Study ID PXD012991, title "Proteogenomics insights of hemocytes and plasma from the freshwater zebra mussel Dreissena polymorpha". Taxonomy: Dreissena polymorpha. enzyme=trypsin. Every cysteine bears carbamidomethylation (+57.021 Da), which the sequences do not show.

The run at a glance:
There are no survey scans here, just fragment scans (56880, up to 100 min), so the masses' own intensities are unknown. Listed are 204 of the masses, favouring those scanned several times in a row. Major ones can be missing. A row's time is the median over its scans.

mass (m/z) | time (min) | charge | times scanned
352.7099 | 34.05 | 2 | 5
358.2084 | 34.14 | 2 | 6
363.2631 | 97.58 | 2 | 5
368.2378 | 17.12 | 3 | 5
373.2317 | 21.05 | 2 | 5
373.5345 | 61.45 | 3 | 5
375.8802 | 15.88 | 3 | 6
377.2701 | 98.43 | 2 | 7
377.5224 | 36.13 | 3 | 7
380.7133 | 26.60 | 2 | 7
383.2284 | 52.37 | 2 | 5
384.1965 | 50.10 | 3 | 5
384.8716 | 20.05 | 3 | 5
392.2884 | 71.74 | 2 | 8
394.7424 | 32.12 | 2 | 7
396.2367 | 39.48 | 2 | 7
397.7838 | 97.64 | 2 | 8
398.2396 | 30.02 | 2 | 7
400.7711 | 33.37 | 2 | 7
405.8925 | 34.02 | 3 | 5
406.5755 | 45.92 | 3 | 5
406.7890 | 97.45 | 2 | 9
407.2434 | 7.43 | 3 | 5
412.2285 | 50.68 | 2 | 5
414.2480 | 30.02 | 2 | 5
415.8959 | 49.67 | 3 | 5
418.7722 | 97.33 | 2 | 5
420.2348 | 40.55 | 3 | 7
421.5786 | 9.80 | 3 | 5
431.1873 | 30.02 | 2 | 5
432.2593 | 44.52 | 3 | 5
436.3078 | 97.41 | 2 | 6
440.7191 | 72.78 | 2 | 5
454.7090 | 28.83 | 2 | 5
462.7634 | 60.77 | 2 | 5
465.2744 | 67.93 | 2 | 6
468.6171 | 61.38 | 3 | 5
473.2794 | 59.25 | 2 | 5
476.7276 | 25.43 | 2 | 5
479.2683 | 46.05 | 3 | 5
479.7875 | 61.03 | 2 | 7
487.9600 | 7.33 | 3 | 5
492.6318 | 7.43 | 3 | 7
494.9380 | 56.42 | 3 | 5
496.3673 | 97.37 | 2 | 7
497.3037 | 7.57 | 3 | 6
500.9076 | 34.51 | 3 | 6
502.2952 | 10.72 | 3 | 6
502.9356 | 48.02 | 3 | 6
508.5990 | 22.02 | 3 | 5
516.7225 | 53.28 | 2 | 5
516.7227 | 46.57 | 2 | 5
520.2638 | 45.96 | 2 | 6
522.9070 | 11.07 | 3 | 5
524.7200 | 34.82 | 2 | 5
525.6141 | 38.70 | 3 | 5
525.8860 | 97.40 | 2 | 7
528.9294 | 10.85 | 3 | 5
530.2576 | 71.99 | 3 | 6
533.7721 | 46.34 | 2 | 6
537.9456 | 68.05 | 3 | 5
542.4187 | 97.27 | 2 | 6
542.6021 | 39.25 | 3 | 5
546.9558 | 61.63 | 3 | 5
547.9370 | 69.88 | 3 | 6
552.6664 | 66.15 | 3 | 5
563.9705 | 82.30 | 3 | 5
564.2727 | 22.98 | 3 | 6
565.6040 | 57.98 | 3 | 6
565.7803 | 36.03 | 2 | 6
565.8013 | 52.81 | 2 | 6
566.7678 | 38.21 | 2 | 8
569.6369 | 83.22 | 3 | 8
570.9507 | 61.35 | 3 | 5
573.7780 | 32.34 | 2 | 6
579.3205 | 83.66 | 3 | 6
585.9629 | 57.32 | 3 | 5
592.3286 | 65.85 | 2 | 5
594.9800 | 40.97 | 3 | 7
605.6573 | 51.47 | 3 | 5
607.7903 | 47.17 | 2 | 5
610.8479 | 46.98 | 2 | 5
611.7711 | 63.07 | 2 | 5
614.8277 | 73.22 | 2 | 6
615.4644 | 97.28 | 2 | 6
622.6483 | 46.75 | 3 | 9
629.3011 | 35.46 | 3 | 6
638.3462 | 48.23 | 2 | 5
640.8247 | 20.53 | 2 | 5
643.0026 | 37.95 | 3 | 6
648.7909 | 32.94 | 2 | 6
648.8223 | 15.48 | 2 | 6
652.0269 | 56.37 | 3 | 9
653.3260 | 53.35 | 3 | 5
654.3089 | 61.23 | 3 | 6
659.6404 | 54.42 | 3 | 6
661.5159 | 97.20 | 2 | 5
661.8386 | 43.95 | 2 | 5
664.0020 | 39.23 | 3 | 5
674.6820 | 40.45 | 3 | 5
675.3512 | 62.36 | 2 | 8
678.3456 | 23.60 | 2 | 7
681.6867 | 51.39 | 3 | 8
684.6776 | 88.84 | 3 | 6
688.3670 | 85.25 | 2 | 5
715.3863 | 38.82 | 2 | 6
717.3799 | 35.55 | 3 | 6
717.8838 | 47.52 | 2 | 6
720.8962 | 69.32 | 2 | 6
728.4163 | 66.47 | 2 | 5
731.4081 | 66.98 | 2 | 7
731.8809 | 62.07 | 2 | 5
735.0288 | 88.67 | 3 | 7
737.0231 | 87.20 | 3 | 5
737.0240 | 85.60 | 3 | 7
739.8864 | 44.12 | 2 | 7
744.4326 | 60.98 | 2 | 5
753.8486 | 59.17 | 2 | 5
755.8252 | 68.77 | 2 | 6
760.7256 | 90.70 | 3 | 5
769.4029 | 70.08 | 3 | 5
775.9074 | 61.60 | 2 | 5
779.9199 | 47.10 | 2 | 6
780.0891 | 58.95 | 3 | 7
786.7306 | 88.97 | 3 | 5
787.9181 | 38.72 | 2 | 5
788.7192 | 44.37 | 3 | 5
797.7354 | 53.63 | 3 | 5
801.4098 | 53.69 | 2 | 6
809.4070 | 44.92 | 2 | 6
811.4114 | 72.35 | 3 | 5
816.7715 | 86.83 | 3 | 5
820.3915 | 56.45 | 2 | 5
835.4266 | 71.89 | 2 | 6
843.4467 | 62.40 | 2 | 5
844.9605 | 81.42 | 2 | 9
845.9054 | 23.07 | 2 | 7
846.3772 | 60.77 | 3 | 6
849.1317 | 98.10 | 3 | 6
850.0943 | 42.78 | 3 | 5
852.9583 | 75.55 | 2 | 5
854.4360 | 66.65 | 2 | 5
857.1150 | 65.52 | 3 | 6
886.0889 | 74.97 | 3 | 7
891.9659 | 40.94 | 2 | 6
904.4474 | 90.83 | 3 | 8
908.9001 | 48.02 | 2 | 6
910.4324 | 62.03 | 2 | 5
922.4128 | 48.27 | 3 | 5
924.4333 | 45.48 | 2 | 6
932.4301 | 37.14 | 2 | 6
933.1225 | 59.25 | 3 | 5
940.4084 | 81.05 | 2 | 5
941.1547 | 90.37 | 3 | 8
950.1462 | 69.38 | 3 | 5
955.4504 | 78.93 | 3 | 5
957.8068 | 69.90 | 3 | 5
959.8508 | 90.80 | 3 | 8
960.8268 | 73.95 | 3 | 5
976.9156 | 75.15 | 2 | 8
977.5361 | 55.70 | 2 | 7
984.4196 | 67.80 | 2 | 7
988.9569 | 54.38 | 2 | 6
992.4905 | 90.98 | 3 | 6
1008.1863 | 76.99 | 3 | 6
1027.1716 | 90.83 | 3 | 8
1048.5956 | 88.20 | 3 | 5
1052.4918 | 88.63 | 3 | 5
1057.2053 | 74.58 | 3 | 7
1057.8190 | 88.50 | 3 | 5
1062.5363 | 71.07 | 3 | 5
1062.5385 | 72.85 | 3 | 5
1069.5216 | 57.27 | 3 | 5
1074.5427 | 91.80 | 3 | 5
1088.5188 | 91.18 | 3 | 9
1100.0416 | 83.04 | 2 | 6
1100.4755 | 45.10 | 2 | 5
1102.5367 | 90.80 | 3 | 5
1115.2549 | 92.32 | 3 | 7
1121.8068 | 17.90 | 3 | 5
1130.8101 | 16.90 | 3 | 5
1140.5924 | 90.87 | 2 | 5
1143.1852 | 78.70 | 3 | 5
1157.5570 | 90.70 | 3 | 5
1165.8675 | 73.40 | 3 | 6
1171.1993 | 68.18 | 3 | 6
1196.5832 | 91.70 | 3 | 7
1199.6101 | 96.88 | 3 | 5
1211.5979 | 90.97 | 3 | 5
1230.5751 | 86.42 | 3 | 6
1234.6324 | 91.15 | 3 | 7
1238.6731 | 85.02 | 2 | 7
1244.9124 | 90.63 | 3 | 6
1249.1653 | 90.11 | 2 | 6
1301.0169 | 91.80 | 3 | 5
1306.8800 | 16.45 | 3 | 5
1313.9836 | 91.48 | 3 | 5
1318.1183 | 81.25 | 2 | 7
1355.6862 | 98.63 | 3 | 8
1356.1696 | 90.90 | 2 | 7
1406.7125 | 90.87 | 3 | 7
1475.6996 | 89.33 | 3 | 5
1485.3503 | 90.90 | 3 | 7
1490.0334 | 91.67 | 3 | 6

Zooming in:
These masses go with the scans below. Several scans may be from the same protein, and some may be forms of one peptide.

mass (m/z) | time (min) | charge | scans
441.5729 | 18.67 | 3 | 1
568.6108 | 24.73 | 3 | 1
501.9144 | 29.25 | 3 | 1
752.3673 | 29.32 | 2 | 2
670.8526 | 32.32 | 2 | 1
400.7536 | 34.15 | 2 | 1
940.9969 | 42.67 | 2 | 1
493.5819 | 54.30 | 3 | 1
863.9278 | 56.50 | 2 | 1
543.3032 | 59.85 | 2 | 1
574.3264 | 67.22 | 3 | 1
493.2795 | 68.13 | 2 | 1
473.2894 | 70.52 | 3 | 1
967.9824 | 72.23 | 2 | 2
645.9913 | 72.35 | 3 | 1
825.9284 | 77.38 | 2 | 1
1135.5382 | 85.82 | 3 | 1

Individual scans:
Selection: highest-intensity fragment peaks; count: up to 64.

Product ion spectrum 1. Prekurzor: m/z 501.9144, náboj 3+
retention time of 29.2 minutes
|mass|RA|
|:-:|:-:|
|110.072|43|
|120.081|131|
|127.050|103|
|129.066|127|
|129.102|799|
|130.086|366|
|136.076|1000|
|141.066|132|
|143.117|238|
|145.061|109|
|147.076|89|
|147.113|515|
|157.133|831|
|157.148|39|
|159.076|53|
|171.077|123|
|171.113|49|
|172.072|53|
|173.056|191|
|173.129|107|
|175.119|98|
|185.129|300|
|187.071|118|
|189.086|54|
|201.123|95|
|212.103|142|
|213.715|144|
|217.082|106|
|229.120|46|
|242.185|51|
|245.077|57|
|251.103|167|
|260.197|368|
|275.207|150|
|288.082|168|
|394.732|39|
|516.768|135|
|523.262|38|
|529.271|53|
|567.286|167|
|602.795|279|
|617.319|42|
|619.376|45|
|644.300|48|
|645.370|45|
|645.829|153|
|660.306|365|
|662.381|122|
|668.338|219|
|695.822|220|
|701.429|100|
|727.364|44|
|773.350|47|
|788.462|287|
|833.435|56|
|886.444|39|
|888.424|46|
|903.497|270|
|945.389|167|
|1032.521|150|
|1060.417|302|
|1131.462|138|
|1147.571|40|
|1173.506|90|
Peak identities:
147.113,y1 +K
260.197,y2 +I
701.429,y6
788.462,y7 +S
394.732,y7²⁺
903.497,y8 +D
1032.521,y9 +E
516.768,y9²⁺
1147.571,y10 +D
602.795,y11²⁺ +G
660.306,y12²⁺ +D
695.822,y13²⁺ +A
185.129,b2 +LA
129.102,y1-H2O
130.086,y1-NH3
242.185,y2-H2O
157.133,a2
288.082,internal DGD
Potential peptides:
1. LADGDEDSGRVEIK (confidence 0.99)

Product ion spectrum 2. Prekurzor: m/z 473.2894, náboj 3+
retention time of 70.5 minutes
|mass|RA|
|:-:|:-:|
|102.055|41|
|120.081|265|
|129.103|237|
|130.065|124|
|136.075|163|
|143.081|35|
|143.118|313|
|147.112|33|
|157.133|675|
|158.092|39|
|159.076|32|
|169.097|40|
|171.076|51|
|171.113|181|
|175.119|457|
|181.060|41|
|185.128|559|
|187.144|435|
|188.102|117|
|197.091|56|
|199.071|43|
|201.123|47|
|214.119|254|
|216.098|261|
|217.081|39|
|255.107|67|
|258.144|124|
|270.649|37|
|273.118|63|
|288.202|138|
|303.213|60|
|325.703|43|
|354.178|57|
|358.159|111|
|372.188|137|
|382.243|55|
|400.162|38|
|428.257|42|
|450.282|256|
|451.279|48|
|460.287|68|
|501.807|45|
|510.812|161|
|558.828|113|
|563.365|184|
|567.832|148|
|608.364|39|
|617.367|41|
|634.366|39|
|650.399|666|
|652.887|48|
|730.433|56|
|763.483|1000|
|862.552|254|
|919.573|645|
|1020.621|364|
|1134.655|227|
Peak identities:
175.119,y1 +R
303.213,y2 +K
450.282,y3 +F
563.365,y4 +L
650.399,y5 +S
325.703,y5²⁺
763.483,y6 +L
382.243,y6²⁺
862.552,y7 +V
919.573,y8 +G
460.287,y8²⁺
1020.621,y9 +T
510.812,y9²⁺
1134.655,y10 +N
567.832,y10²⁺
617.367,y11²⁺ +V
652.887,y12²⁺ +A
185.128,b2 +IA
158.092,y1-NH3
451.279,y8-H2O²⁺
501.807,y9-H2O²⁺
558.828,y10-H2O²⁺
608.364,y11-H2O²⁺
157.133,a2
143.118,internal AV-CO
159.076,internal TG
171.113,internal AV
188.102,internal NT-CO
201.123,internal LS
214.119,internal VN
216.098,internal NT
255.107,internal NTG-H2O
258.144,internal TGV
273.118,internal NTG
372.188,internal VNTG
120.081,immonium F
Potential peptides:
1. IAVNTGVLSLFKR (confidence 0.99)

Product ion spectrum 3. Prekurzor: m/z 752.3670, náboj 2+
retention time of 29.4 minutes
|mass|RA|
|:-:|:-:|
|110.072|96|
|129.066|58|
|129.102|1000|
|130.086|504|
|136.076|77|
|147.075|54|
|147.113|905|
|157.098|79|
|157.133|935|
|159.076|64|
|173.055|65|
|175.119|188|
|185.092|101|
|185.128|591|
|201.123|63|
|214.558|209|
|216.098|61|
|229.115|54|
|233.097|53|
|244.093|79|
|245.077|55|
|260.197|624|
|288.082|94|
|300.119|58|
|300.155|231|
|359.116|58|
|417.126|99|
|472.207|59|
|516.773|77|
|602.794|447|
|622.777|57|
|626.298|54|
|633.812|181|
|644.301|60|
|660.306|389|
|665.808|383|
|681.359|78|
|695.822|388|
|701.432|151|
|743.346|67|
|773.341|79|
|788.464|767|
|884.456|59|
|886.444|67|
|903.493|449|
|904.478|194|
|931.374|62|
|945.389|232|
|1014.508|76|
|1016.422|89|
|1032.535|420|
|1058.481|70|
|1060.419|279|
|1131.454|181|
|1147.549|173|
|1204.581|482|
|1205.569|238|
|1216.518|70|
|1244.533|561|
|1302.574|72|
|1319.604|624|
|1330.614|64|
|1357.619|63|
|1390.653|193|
The same neutral mass as scan 1, in a different charge state and at about the same time. Recurring here: that scan's y7, y8, y9, y9²⁺, y10, y11²⁺, y12²⁺ and y13²⁺.
Peak identities:
147.113,y1 +K
260.197,y2 +I
701.432,y6
788.464,y7 +S
903.493,y8 +D
1032.535,y9 +E
516.773,y9²⁺
1147.549,y10 +D
1204.581,y11 +G
602.794,y11²⁺
1319.604,y12 +D
660.306,y12²⁺
1390.653,y13 +A
695.822,y13²⁺
185.128,b2 +LA
300.155,b3 +D
472.207,b5 +GD
1016.422,b10
1244.533,b12 +VE
622.777,b12²⁺
1357.619,b13 +I
129.102,y1-H2O
130.086,y1-NH3
1014.508,y9-H2O
1302.574,y12-NH3
157.133,a2
173.055,internal DG
244.093,internal ADG
245.077,internal DE
288.082,internal DGD
417.126,internal DGDE
Potential peptides:
1. LADGDEDSGRVEIK (confidence 0.99)

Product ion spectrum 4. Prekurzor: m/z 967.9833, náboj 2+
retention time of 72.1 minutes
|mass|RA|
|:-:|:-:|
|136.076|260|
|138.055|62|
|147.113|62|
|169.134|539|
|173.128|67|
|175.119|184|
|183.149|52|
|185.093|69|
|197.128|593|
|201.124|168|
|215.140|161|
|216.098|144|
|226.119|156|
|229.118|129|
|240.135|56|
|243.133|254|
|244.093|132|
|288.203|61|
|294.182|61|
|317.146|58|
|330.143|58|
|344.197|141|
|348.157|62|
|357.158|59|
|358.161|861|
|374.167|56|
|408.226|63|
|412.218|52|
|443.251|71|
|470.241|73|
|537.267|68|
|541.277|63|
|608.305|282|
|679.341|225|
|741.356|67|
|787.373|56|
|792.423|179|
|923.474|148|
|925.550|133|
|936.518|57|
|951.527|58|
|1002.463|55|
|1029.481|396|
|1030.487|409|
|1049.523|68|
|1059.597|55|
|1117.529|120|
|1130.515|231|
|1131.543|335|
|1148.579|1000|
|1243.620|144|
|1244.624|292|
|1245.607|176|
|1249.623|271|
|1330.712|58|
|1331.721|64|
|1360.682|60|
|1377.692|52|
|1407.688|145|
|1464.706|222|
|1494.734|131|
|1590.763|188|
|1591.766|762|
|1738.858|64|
Peak identities:
147.113,y1 +K
294.182,y2 +F
408.226,y3 +N
537.267,y4 +E
608.305,y5 +A
679.341,y6 +A
792.423,y7 +L
923.474,y8 +M
1148.579,y10 +PQ
1249.623,y11 +T
1377.692,y12 +Q
1464.706,y13 +S
243.133,b2 +IE
358.161,b3 +D
787.373,b7
1131.543,y10-NH3
1360.682,y12-NH3
215.140,a2
317.146,internal SQT
357.158,internal PQM
470.241,internal PQML
541.277,internal PQMLA
Potential peptides:
1. IEDLSQTPQMLAAENFK (confidence 0.99)

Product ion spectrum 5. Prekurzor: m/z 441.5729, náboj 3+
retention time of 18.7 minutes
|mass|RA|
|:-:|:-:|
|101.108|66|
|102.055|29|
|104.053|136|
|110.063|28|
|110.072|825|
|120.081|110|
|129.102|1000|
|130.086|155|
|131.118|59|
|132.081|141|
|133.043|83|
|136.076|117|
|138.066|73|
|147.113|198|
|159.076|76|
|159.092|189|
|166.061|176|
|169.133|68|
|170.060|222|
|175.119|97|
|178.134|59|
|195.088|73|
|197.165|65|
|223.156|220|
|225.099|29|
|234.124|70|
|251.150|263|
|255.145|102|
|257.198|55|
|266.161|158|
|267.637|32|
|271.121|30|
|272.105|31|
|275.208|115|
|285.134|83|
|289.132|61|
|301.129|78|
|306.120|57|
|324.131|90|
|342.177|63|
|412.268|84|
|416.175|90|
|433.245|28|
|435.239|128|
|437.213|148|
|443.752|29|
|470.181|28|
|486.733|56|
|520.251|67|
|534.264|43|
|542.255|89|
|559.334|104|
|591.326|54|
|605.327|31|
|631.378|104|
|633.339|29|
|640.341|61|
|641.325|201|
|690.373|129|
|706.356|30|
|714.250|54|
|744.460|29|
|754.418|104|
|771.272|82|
Peak identities:
147.113,y1 +K
275.208,y2 +K
412.268,y3 +H
559.334,y4 +F
690.373,y5 +M
443.752,y7²⁺ +PV
251.150,b2 +IH
437.213,b4 +GE
534.264,b5 +P
267.637,b5²⁺
633.339,b6 +V
129.102,y1-H2O
130.086,y1-NH3
257.198,y2-H2O
435.239,y7-NH3²⁺
223.156,a2
306.120,internal HGE-H2O
324.131,internal HGE
416.175,internal MFH
101.108,immonium K
102.055,immonium E
104.053,immonium M
110.072,immonium H
120.081,immonium F
Potential peptides:
1. IHGEPVMFHKK (confidence 0.99)

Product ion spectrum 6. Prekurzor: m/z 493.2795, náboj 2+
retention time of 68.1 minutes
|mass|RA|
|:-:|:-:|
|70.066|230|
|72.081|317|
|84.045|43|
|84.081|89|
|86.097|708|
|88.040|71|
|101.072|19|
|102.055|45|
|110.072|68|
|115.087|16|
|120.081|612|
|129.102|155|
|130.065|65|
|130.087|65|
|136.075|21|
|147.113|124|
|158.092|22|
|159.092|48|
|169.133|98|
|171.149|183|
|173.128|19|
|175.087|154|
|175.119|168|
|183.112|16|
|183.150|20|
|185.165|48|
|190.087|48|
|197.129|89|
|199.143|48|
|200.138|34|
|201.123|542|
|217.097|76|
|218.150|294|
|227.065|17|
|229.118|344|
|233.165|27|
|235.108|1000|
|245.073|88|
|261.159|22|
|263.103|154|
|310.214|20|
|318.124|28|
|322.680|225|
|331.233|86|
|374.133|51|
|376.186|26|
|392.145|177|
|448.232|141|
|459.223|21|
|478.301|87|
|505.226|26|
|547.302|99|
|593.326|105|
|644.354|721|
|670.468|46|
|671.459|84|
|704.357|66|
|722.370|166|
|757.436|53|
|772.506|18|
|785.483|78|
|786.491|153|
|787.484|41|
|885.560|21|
Peak identities:
175.119,y1 +R
448.232,y3 +IC
547.302,y4 +V
644.354,y5 +P
322.680,y5²⁺
757.436,y6 +L
229.118,b2 +DL
158.092,y1-NH3
318.124,y2-NH3
88.040,a1
201.123,a2
169.133,internal PV-CO
197.129,internal PV
310.214,internal LPV
70.066,immonium P
72.081,immonium V
86.097,immonium L/I
Potential peptides:
1. DLLPVICR (confidence 0.98)
Further peaks fit a co-eluting peptide: DFEDFIAK [z=2] - y1 147.113, y2 218.150, b2 263.103, y3 331.233, b3 392.145, y4 478.301, y5 593.326, y6 722.370

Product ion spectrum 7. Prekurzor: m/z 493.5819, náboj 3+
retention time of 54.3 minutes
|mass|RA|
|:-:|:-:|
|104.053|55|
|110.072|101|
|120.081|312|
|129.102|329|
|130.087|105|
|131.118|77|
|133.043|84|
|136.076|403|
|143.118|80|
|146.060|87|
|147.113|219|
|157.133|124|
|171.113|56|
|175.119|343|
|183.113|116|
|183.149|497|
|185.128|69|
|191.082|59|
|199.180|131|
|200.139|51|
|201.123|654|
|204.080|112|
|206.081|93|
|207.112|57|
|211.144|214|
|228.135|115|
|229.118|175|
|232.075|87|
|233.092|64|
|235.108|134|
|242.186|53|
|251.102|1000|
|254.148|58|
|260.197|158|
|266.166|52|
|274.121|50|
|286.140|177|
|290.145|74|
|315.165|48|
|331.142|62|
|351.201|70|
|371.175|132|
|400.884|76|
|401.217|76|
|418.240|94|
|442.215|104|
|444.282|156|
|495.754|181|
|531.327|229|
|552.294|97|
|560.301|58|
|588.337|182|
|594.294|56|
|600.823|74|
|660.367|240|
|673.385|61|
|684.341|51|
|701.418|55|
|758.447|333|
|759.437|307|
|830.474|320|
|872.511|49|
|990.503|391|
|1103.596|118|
Peak identities:
175.119,y1 +R
290.145,y2 +D
418.240,y3 +K
531.327,y4 +L
266.166,y4²⁺
660.367,y5 +E
759.437,y6 +V
830.474,y7 +A
990.503,y8 +C
495.754,y8²⁺
1103.596,y9 +L
552.294,y9²⁺
600.823,y10²⁺ +P
400.884,y10³⁺
401.217,y3-NH3
251.102,a2
331.142,internal CAV
371.175,internal PLC
442.215,internal PLCA
133.043,immonium C(cam)
136.076,immonium Y
Potential peptides:
1. DYPLCAVELKDR (confidence 0.99)
Further peaks fit a co-eluting peptide: DLGLGSPSLK [z=2] - y1 147.113, b2 229.118, y2 260.197, b3 286.140, y4 444.282, y6 588.337, y7 701.418

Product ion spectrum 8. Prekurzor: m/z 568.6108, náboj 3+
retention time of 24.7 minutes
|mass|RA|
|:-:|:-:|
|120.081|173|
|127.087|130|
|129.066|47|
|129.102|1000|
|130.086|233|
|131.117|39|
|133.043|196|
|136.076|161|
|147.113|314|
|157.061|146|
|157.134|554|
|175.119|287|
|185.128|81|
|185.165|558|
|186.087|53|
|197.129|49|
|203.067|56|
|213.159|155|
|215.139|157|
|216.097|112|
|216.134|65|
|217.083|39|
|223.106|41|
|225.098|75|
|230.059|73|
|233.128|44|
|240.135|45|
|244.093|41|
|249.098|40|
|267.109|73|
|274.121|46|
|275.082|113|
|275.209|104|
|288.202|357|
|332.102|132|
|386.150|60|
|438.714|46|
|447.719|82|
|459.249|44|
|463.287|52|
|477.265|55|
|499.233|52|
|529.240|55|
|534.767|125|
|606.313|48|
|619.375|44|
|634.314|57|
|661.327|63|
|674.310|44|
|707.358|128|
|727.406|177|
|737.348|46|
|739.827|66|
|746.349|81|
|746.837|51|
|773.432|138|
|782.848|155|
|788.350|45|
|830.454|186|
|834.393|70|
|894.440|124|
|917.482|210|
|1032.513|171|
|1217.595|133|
Peak identities:
147.113,y1 +K
275.209,y2 +K
773.432,y6
830.454,y7 +G
917.482,y8 +S
459.249,y8²⁺
1032.513,y9 +D
1217.595,y11 +GQ
213.159,b2 +VL
129.102,y1-H2O
130.086,y1-NH3
185.165,a2
332.102,internal CNG
386.150,internal PCQ
499.233,internal PCQL
133.043,immonium C(cam)
Potential peptides:
1. VLCNGQDSGPCQLKK (confidence 0.99)

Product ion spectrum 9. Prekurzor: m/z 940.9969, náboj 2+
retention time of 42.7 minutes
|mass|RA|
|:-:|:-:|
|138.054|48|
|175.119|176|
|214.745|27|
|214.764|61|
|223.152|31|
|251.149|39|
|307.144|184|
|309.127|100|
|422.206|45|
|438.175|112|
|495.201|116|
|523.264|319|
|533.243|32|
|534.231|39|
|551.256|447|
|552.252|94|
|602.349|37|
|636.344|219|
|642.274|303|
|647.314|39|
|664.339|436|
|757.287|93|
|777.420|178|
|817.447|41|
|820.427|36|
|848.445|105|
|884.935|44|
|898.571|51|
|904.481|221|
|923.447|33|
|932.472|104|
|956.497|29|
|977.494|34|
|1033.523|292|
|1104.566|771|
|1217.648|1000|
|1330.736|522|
Peak identities:
175.119,y1 +R
817.447,y8
904.481,y9 +S
1033.523,y10 +E
1104.566,y11 +A
1217.648,y12 +I
1330.736,y13 +I
551.256,b5
664.339,b6 +I
777.420,b7 +I
977.494,b9 +AE
533.243,b5-H2O
534.231,b5-NH3
647.314,b6-NH3
523.264,a5
636.344,a6
932.472,prec-NH3²⁺
223.152,internal HI-CO
251.149,internal HI
309.127,internal NGH
Potential peptides:
1. LENGHIIAESNTGTGLVR (confidence 0.90)

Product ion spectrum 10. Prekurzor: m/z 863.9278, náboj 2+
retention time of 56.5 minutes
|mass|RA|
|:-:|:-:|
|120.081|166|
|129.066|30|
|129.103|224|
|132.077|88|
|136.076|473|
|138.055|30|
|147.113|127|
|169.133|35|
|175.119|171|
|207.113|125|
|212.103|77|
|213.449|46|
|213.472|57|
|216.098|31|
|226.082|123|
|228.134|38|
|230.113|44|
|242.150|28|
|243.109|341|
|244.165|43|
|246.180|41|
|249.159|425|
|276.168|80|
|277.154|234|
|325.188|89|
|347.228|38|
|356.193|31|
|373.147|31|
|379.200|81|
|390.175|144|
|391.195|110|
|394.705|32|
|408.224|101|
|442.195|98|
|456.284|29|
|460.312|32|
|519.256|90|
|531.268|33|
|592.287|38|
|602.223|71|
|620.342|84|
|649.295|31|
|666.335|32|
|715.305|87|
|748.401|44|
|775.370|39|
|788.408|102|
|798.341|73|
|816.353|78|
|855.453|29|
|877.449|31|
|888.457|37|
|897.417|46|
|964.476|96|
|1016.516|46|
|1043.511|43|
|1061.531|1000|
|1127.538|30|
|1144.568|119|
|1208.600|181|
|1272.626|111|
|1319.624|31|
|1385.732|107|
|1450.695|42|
Peak identities:
147.113,y1 +K
246.180,y2 +V
347.228,y3 +T
460.312,y4 +I
620.342,y5 +C
748.401,y6 +Q
877.449,y7 +E
964.476,y8 +S
1061.531,y9 +P
531.268,y9²⁺
1208.600,y10 +F
1450.695,y12 +NQ
277.154,b2 +YI
391.195,b3 +N
519.256,b4 +Q
129.103,y1-H2O
1043.511,y9-H2O
1319.624,y11-NH3
649.295,b5-NH3
249.159,a2
228.134,internal IN
243.109,internal NQ
356.193,internal INQ
390.175,internal NQF
442.195,internal PSEQ
602.223,internal PSEQC
715.305,internal PSEQCI
120.081,immonium F
136.076,immonium Y
Potential peptides:
1. YINQFPSEQCITVK (confidence 0.99)

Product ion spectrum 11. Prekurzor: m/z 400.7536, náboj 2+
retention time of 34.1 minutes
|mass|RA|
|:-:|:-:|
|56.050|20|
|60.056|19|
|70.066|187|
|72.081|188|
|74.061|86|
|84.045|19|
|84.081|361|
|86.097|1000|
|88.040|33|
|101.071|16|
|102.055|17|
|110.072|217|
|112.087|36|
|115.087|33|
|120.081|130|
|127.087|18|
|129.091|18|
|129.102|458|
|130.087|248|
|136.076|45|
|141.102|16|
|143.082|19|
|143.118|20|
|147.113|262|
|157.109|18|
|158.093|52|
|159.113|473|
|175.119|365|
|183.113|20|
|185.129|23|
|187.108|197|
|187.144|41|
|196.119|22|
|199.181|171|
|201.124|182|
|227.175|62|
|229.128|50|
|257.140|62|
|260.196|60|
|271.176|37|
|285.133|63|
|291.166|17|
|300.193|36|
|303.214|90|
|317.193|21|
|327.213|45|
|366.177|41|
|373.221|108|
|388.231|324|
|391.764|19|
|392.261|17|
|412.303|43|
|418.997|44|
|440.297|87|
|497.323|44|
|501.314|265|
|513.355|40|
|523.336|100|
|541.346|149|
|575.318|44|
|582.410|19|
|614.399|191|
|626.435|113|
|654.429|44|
Peak identities:
175.119,y1 +R
317.193,y3 +AA
388.231,y4 +A
501.314,y5 +I
614.399,y6 +I
187.108,b2 +SV
300.193,b3 +I
157.109,y1-H2O
158.093,y1-NH3
229.128,y2-NH3
159.113,a2
115.087,internal AA-CO
143.082,internal AA
185.129,internal IA
199.181,internal II-CO
227.175,internal II
72.081,immonium V
86.097,immonium L/I
112.087,immonium R-NH3
Potential peptides:
1. SVIIAAAR (confidence 0.98)

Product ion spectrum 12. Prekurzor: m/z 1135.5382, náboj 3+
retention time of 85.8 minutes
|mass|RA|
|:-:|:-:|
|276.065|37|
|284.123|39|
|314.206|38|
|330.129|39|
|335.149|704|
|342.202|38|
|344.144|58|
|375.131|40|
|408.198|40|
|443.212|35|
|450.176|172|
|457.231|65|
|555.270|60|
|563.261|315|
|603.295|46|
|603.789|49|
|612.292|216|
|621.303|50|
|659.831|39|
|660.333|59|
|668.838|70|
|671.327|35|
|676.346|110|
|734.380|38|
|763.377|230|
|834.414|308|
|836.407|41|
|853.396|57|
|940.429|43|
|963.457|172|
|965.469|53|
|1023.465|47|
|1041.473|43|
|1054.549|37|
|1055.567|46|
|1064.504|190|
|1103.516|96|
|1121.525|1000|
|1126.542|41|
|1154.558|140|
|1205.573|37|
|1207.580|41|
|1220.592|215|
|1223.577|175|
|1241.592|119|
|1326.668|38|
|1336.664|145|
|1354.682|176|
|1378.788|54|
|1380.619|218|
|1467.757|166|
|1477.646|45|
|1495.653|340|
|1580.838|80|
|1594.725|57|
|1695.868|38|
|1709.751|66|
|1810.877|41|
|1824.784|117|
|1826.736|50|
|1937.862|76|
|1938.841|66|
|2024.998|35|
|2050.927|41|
Peak identities: nothing assigned
Potential peptides: unassigned

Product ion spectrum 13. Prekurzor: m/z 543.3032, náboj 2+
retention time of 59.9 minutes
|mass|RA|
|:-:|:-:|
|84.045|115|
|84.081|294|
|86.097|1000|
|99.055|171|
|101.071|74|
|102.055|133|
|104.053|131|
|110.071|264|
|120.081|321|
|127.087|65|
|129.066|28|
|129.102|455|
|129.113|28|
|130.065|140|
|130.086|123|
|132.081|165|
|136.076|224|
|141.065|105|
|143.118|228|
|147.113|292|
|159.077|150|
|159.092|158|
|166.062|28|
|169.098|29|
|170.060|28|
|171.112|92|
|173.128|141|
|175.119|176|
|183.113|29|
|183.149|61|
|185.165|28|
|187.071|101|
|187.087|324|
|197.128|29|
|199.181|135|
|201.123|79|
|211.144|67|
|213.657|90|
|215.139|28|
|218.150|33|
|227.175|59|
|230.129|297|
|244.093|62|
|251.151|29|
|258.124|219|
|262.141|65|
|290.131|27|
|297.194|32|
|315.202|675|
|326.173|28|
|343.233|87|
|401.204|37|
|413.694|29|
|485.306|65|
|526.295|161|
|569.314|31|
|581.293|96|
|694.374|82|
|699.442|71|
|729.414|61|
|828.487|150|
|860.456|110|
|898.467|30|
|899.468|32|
Peak identities:
147.113,y1 +K
218.150,y2 +A
315.202,y3 +P
485.306,y5 +GI
699.442,y7 +TL
828.487,y8 +E
258.124,b2 +AW
129.102,y1-H2O
130.086,y1-NH3
201.123,y2-NH3
297.194,y3-H2O
230.129,a2
401.204,internal ETLG
84.045,immonium E-H2O
84.081,immonium K-NH3
86.097,immonium L/I
102.055,immonium E
159.092,immonium W
Potential peptides:
1. AWETLGIPAK (confidence 0.99)

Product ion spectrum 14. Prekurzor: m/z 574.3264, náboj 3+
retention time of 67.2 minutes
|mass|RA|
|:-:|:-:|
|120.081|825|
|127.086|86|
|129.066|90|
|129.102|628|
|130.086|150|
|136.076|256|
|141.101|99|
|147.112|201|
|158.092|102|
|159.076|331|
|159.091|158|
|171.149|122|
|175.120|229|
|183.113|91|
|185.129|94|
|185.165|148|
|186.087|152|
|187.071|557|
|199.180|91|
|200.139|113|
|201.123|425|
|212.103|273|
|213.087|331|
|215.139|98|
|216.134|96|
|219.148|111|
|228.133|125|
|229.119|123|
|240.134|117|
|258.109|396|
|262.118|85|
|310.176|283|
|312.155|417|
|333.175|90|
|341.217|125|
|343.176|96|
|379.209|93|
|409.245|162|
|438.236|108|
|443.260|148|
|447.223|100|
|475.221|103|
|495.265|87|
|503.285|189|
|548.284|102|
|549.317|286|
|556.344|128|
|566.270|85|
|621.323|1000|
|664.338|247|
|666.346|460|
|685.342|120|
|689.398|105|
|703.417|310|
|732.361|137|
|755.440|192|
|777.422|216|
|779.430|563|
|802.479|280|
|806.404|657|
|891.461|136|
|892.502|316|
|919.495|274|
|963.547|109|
Peak identities:
147.112,y1 +K
310.176,y2 +Y
409.245,y3 +V
621.323,y5 +PD
806.404,y7 +GQ
919.495,y8 +I
216.134,b2 +SK
443.260,b4 +NI
556.344,b5 +L
703.417,b6 +F
802.479,b7 +V
129.102,y1-H2O
130.086,y1-NH3
732.361,y6-NH3
312.155,internal PDV
341.217,internal NIL
475.221,internal PDVY
120.081,immonium F
136.076,immonium Y
Potential peptides:
1. SKNILFVIGQPDVYK (confidence 0.99)

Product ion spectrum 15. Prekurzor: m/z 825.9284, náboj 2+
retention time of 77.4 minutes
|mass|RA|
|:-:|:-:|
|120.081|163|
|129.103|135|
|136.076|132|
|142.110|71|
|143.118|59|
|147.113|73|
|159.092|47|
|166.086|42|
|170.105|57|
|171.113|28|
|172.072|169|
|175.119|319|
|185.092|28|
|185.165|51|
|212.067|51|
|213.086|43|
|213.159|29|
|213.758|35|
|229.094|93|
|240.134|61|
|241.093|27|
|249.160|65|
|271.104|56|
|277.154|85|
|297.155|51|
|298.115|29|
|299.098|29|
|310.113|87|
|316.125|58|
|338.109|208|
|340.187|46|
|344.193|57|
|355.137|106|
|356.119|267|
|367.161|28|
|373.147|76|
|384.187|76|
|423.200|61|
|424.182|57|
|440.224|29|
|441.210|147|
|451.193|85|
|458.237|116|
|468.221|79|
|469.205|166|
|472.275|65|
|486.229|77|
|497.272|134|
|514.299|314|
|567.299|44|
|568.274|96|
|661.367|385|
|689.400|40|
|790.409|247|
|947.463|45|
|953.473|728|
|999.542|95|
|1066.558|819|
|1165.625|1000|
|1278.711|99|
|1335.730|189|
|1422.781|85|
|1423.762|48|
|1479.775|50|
Peak identities:
175.119,y1 +R
514.299,y4 +PLE
661.367,y5 +F
790.409,y6 +E
953.473,y7 +Y
1066.558,y8 +L
1165.625,y9 +V
1278.711,y10 +I
1335.730,y11 +G
1479.775,y13 +GS
172.072,b2 +NG
229.094,b3 +G
316.125,b4 +S
373.147,b5 +G
486.229,b6 +I
497.272,y4-NH3
212.067,b3-NH3
298.115,b4-H2O
299.098,b4-NH3
355.137,b5-H2O
356.119,b5-NH3
468.221,b6-H2O
469.205,b6-NH3
568.274,b7-NH3
458.237,a6
143.118,internal GI-CO
171.113,internal GI
185.165,internal IV-CO
213.159,internal IV
249.160,internal LY-CO
277.154,internal LY
340.187,internal PLE
120.081,immonium F
136.076,immonium Y
Potential peptides:
1. NGGSGIVLYEFPLER (confidence 0.99)

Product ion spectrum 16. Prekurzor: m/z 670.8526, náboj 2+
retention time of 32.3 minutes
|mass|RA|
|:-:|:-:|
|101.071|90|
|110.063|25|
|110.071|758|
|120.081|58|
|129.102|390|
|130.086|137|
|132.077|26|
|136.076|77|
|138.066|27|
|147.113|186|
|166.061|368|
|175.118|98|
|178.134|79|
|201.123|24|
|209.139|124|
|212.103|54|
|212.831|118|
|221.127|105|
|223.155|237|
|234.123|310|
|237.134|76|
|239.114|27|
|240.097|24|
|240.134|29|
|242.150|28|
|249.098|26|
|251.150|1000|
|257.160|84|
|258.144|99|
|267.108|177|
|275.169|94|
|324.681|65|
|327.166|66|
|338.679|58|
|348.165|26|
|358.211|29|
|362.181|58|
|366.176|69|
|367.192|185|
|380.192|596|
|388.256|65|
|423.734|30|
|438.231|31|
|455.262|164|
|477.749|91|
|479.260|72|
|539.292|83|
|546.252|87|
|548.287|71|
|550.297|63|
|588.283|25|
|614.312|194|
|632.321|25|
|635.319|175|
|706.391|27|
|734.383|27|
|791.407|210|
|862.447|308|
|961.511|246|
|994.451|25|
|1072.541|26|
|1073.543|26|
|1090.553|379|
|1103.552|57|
Peak identities:
147.113,y1 +K
275.169,y2 +Q
388.256,y3 +L
548.287,y4 +C
635.319,y5 +S
734.383,y6 +V
791.407,y7 +G
862.447,y8 +A
961.511,y9 +V
1090.553,y10 +E
614.312,y11²⁺ +H
251.150,b2 +LH
380.192,b3 +E
479.260,b4 +V
550.297,b5 +A
706.391,b7 +GV
129.102,y1-H2O
130.086,y1-NH3
257.160,y2-H2O
258.144,y2-NH3
1072.541,y10-H2O
362.181,b3-H2O
223.155,a2
239.114,internal HE-CO
242.150,internal LQ
249.098,internal HE-H2O
267.108,internal HE
348.165,internal HEV-H2O
366.176,internal HEV
101.071,immonium Q
110.071,immonium H
1073.543,y10-H2O 13C
Potential peptides:
1. LHEVAGVSCLQK (confidence 0.99)

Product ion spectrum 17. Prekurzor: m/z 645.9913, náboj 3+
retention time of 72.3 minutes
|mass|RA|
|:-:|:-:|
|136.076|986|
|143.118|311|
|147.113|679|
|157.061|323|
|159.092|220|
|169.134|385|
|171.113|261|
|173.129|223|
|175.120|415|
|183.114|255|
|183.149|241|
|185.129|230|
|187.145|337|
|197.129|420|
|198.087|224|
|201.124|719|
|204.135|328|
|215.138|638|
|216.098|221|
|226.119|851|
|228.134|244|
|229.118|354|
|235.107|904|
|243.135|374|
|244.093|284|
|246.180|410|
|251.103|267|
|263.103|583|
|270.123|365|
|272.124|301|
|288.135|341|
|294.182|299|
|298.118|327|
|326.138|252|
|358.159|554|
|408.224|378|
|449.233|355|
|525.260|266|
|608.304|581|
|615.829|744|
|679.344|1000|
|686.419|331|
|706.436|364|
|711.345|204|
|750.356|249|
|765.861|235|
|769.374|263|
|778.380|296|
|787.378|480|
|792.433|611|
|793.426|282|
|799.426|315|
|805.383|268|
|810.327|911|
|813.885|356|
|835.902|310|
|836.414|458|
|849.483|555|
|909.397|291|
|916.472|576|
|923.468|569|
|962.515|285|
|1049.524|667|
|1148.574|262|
Peak identities:
147.113,y1 +K
294.182,y2 +F
408.224,y3 +N
608.304,y5 +AE
679.344,y6 +A
792.433,y7 +L
923.468,y8 +M
1148.574,y10 +PQ
243.135,b2 +IE
358.159,b3 +D
787.378,b7
769.374,b7-H2O
215.138,a2
272.124,internal AAE
Potential peptides:
1. IEDLSQTPQMLAAENFK isolated at M+1 (confidence 0.99)

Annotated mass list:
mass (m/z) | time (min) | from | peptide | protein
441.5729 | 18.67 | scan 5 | IHGEPVMFHKK | Uncharacterized protein (A0A9D4S2E2)
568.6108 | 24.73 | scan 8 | VLCNGQDSGPCQLKK | MD-2-related lipid-recognition domain-containing protein (A0A9D4QY75)
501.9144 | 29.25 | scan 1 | LADGDEDSGRVEIK | SRCR domain-containing protein (A0A9D4LTW9)
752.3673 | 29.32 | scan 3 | LADGDEDSGRVEIK | SRCR domain-containing protein (A0A9D4LTW9)
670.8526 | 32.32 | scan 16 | LHEVAGVSCLQK | SRCR domain-containing protein (A0A9D4LTW9)
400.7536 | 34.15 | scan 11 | SVIIAAAR | Nicastrin (A0A9D4MKG8)
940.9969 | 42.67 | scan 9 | LENGHIIAESNTGTGLVR | Laminin G domain-containing protein (A0A9D4I9K3)
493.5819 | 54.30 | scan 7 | DYPLCAVELKDR | Nicastrin (A0A9D4MKG8)
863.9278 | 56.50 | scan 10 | YINQFPSEQCITVK | Tubulin--tyrosine ligase-like protein 12 SET-like domain-containing protein (A0A9D4CZE8)
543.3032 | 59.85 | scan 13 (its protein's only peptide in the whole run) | AWETLGIPAK | DnaJ homolog subfamily C member 2 (A0A9D4MQJ7) (rests on one peptide)
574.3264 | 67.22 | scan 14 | SKNILFVIGQPDVYK | NAC-A/B domain-containing protein (A0A9D3YUQ8)
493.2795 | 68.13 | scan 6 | DLLPVICR | Tubulin--tyrosine ligase-like protein 12 SET-like domain-containing protein (A0A9D4CZE8)
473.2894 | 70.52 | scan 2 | IAVNTGVLSLFKR | Laminin G domain-containing protein (A0A9D4I9K3)
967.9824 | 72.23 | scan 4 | IEDLSQTPQMLAAENFK | NAC-A/B domain-containing protein (A0A9D3YUQ8)
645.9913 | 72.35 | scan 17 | IEDLSQTPQMLAAENFK isolated at M+1 | NAC-A/B domain-containing protein (A0A9D3YUQ8)
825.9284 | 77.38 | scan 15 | NGGSGIVLYEFPLER | Laminin G domain-containing protein (A0A9D4I9K3)
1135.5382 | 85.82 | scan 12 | not assigned | -

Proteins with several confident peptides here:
- Scans 1, 3 and 16: 2 peptides of SRCR domain-containing protein (DPMN_026702, A0A9D4LTW9). These scans cover residues 49-62 and 138-149 of its 406 residues.
- Scans 2, 9 and 15: 3 peptides of Laminin G domain-containing protein (DPMN_186673, A0A9D4I9K3). These scans cover residues 202-216, 255-272 and 308-320 of its 505 residues.
- Scans 4, 14 and 17: 2 peptides of NAC-A/B domain-containing protein (DPMN_080281, A0A9D3YUQ8). These scans cover residues 89-103 and 118-134 of its 207 residues.
- Scans 6 and 10: 2 peptides of Tubulin--tyrosine ligase-like protein 12 SET-like domain-containing protein (DPMN_042612, A0A9D4CZE8). These scans cover residues 332-353 of its 583 residues.
- Scans 7 and 11: 2 peptides of Nicastrin (DPMN_001821, A0A9D4MKG8). These scans cover residues 156-167 and 218-225 of its 682 residues.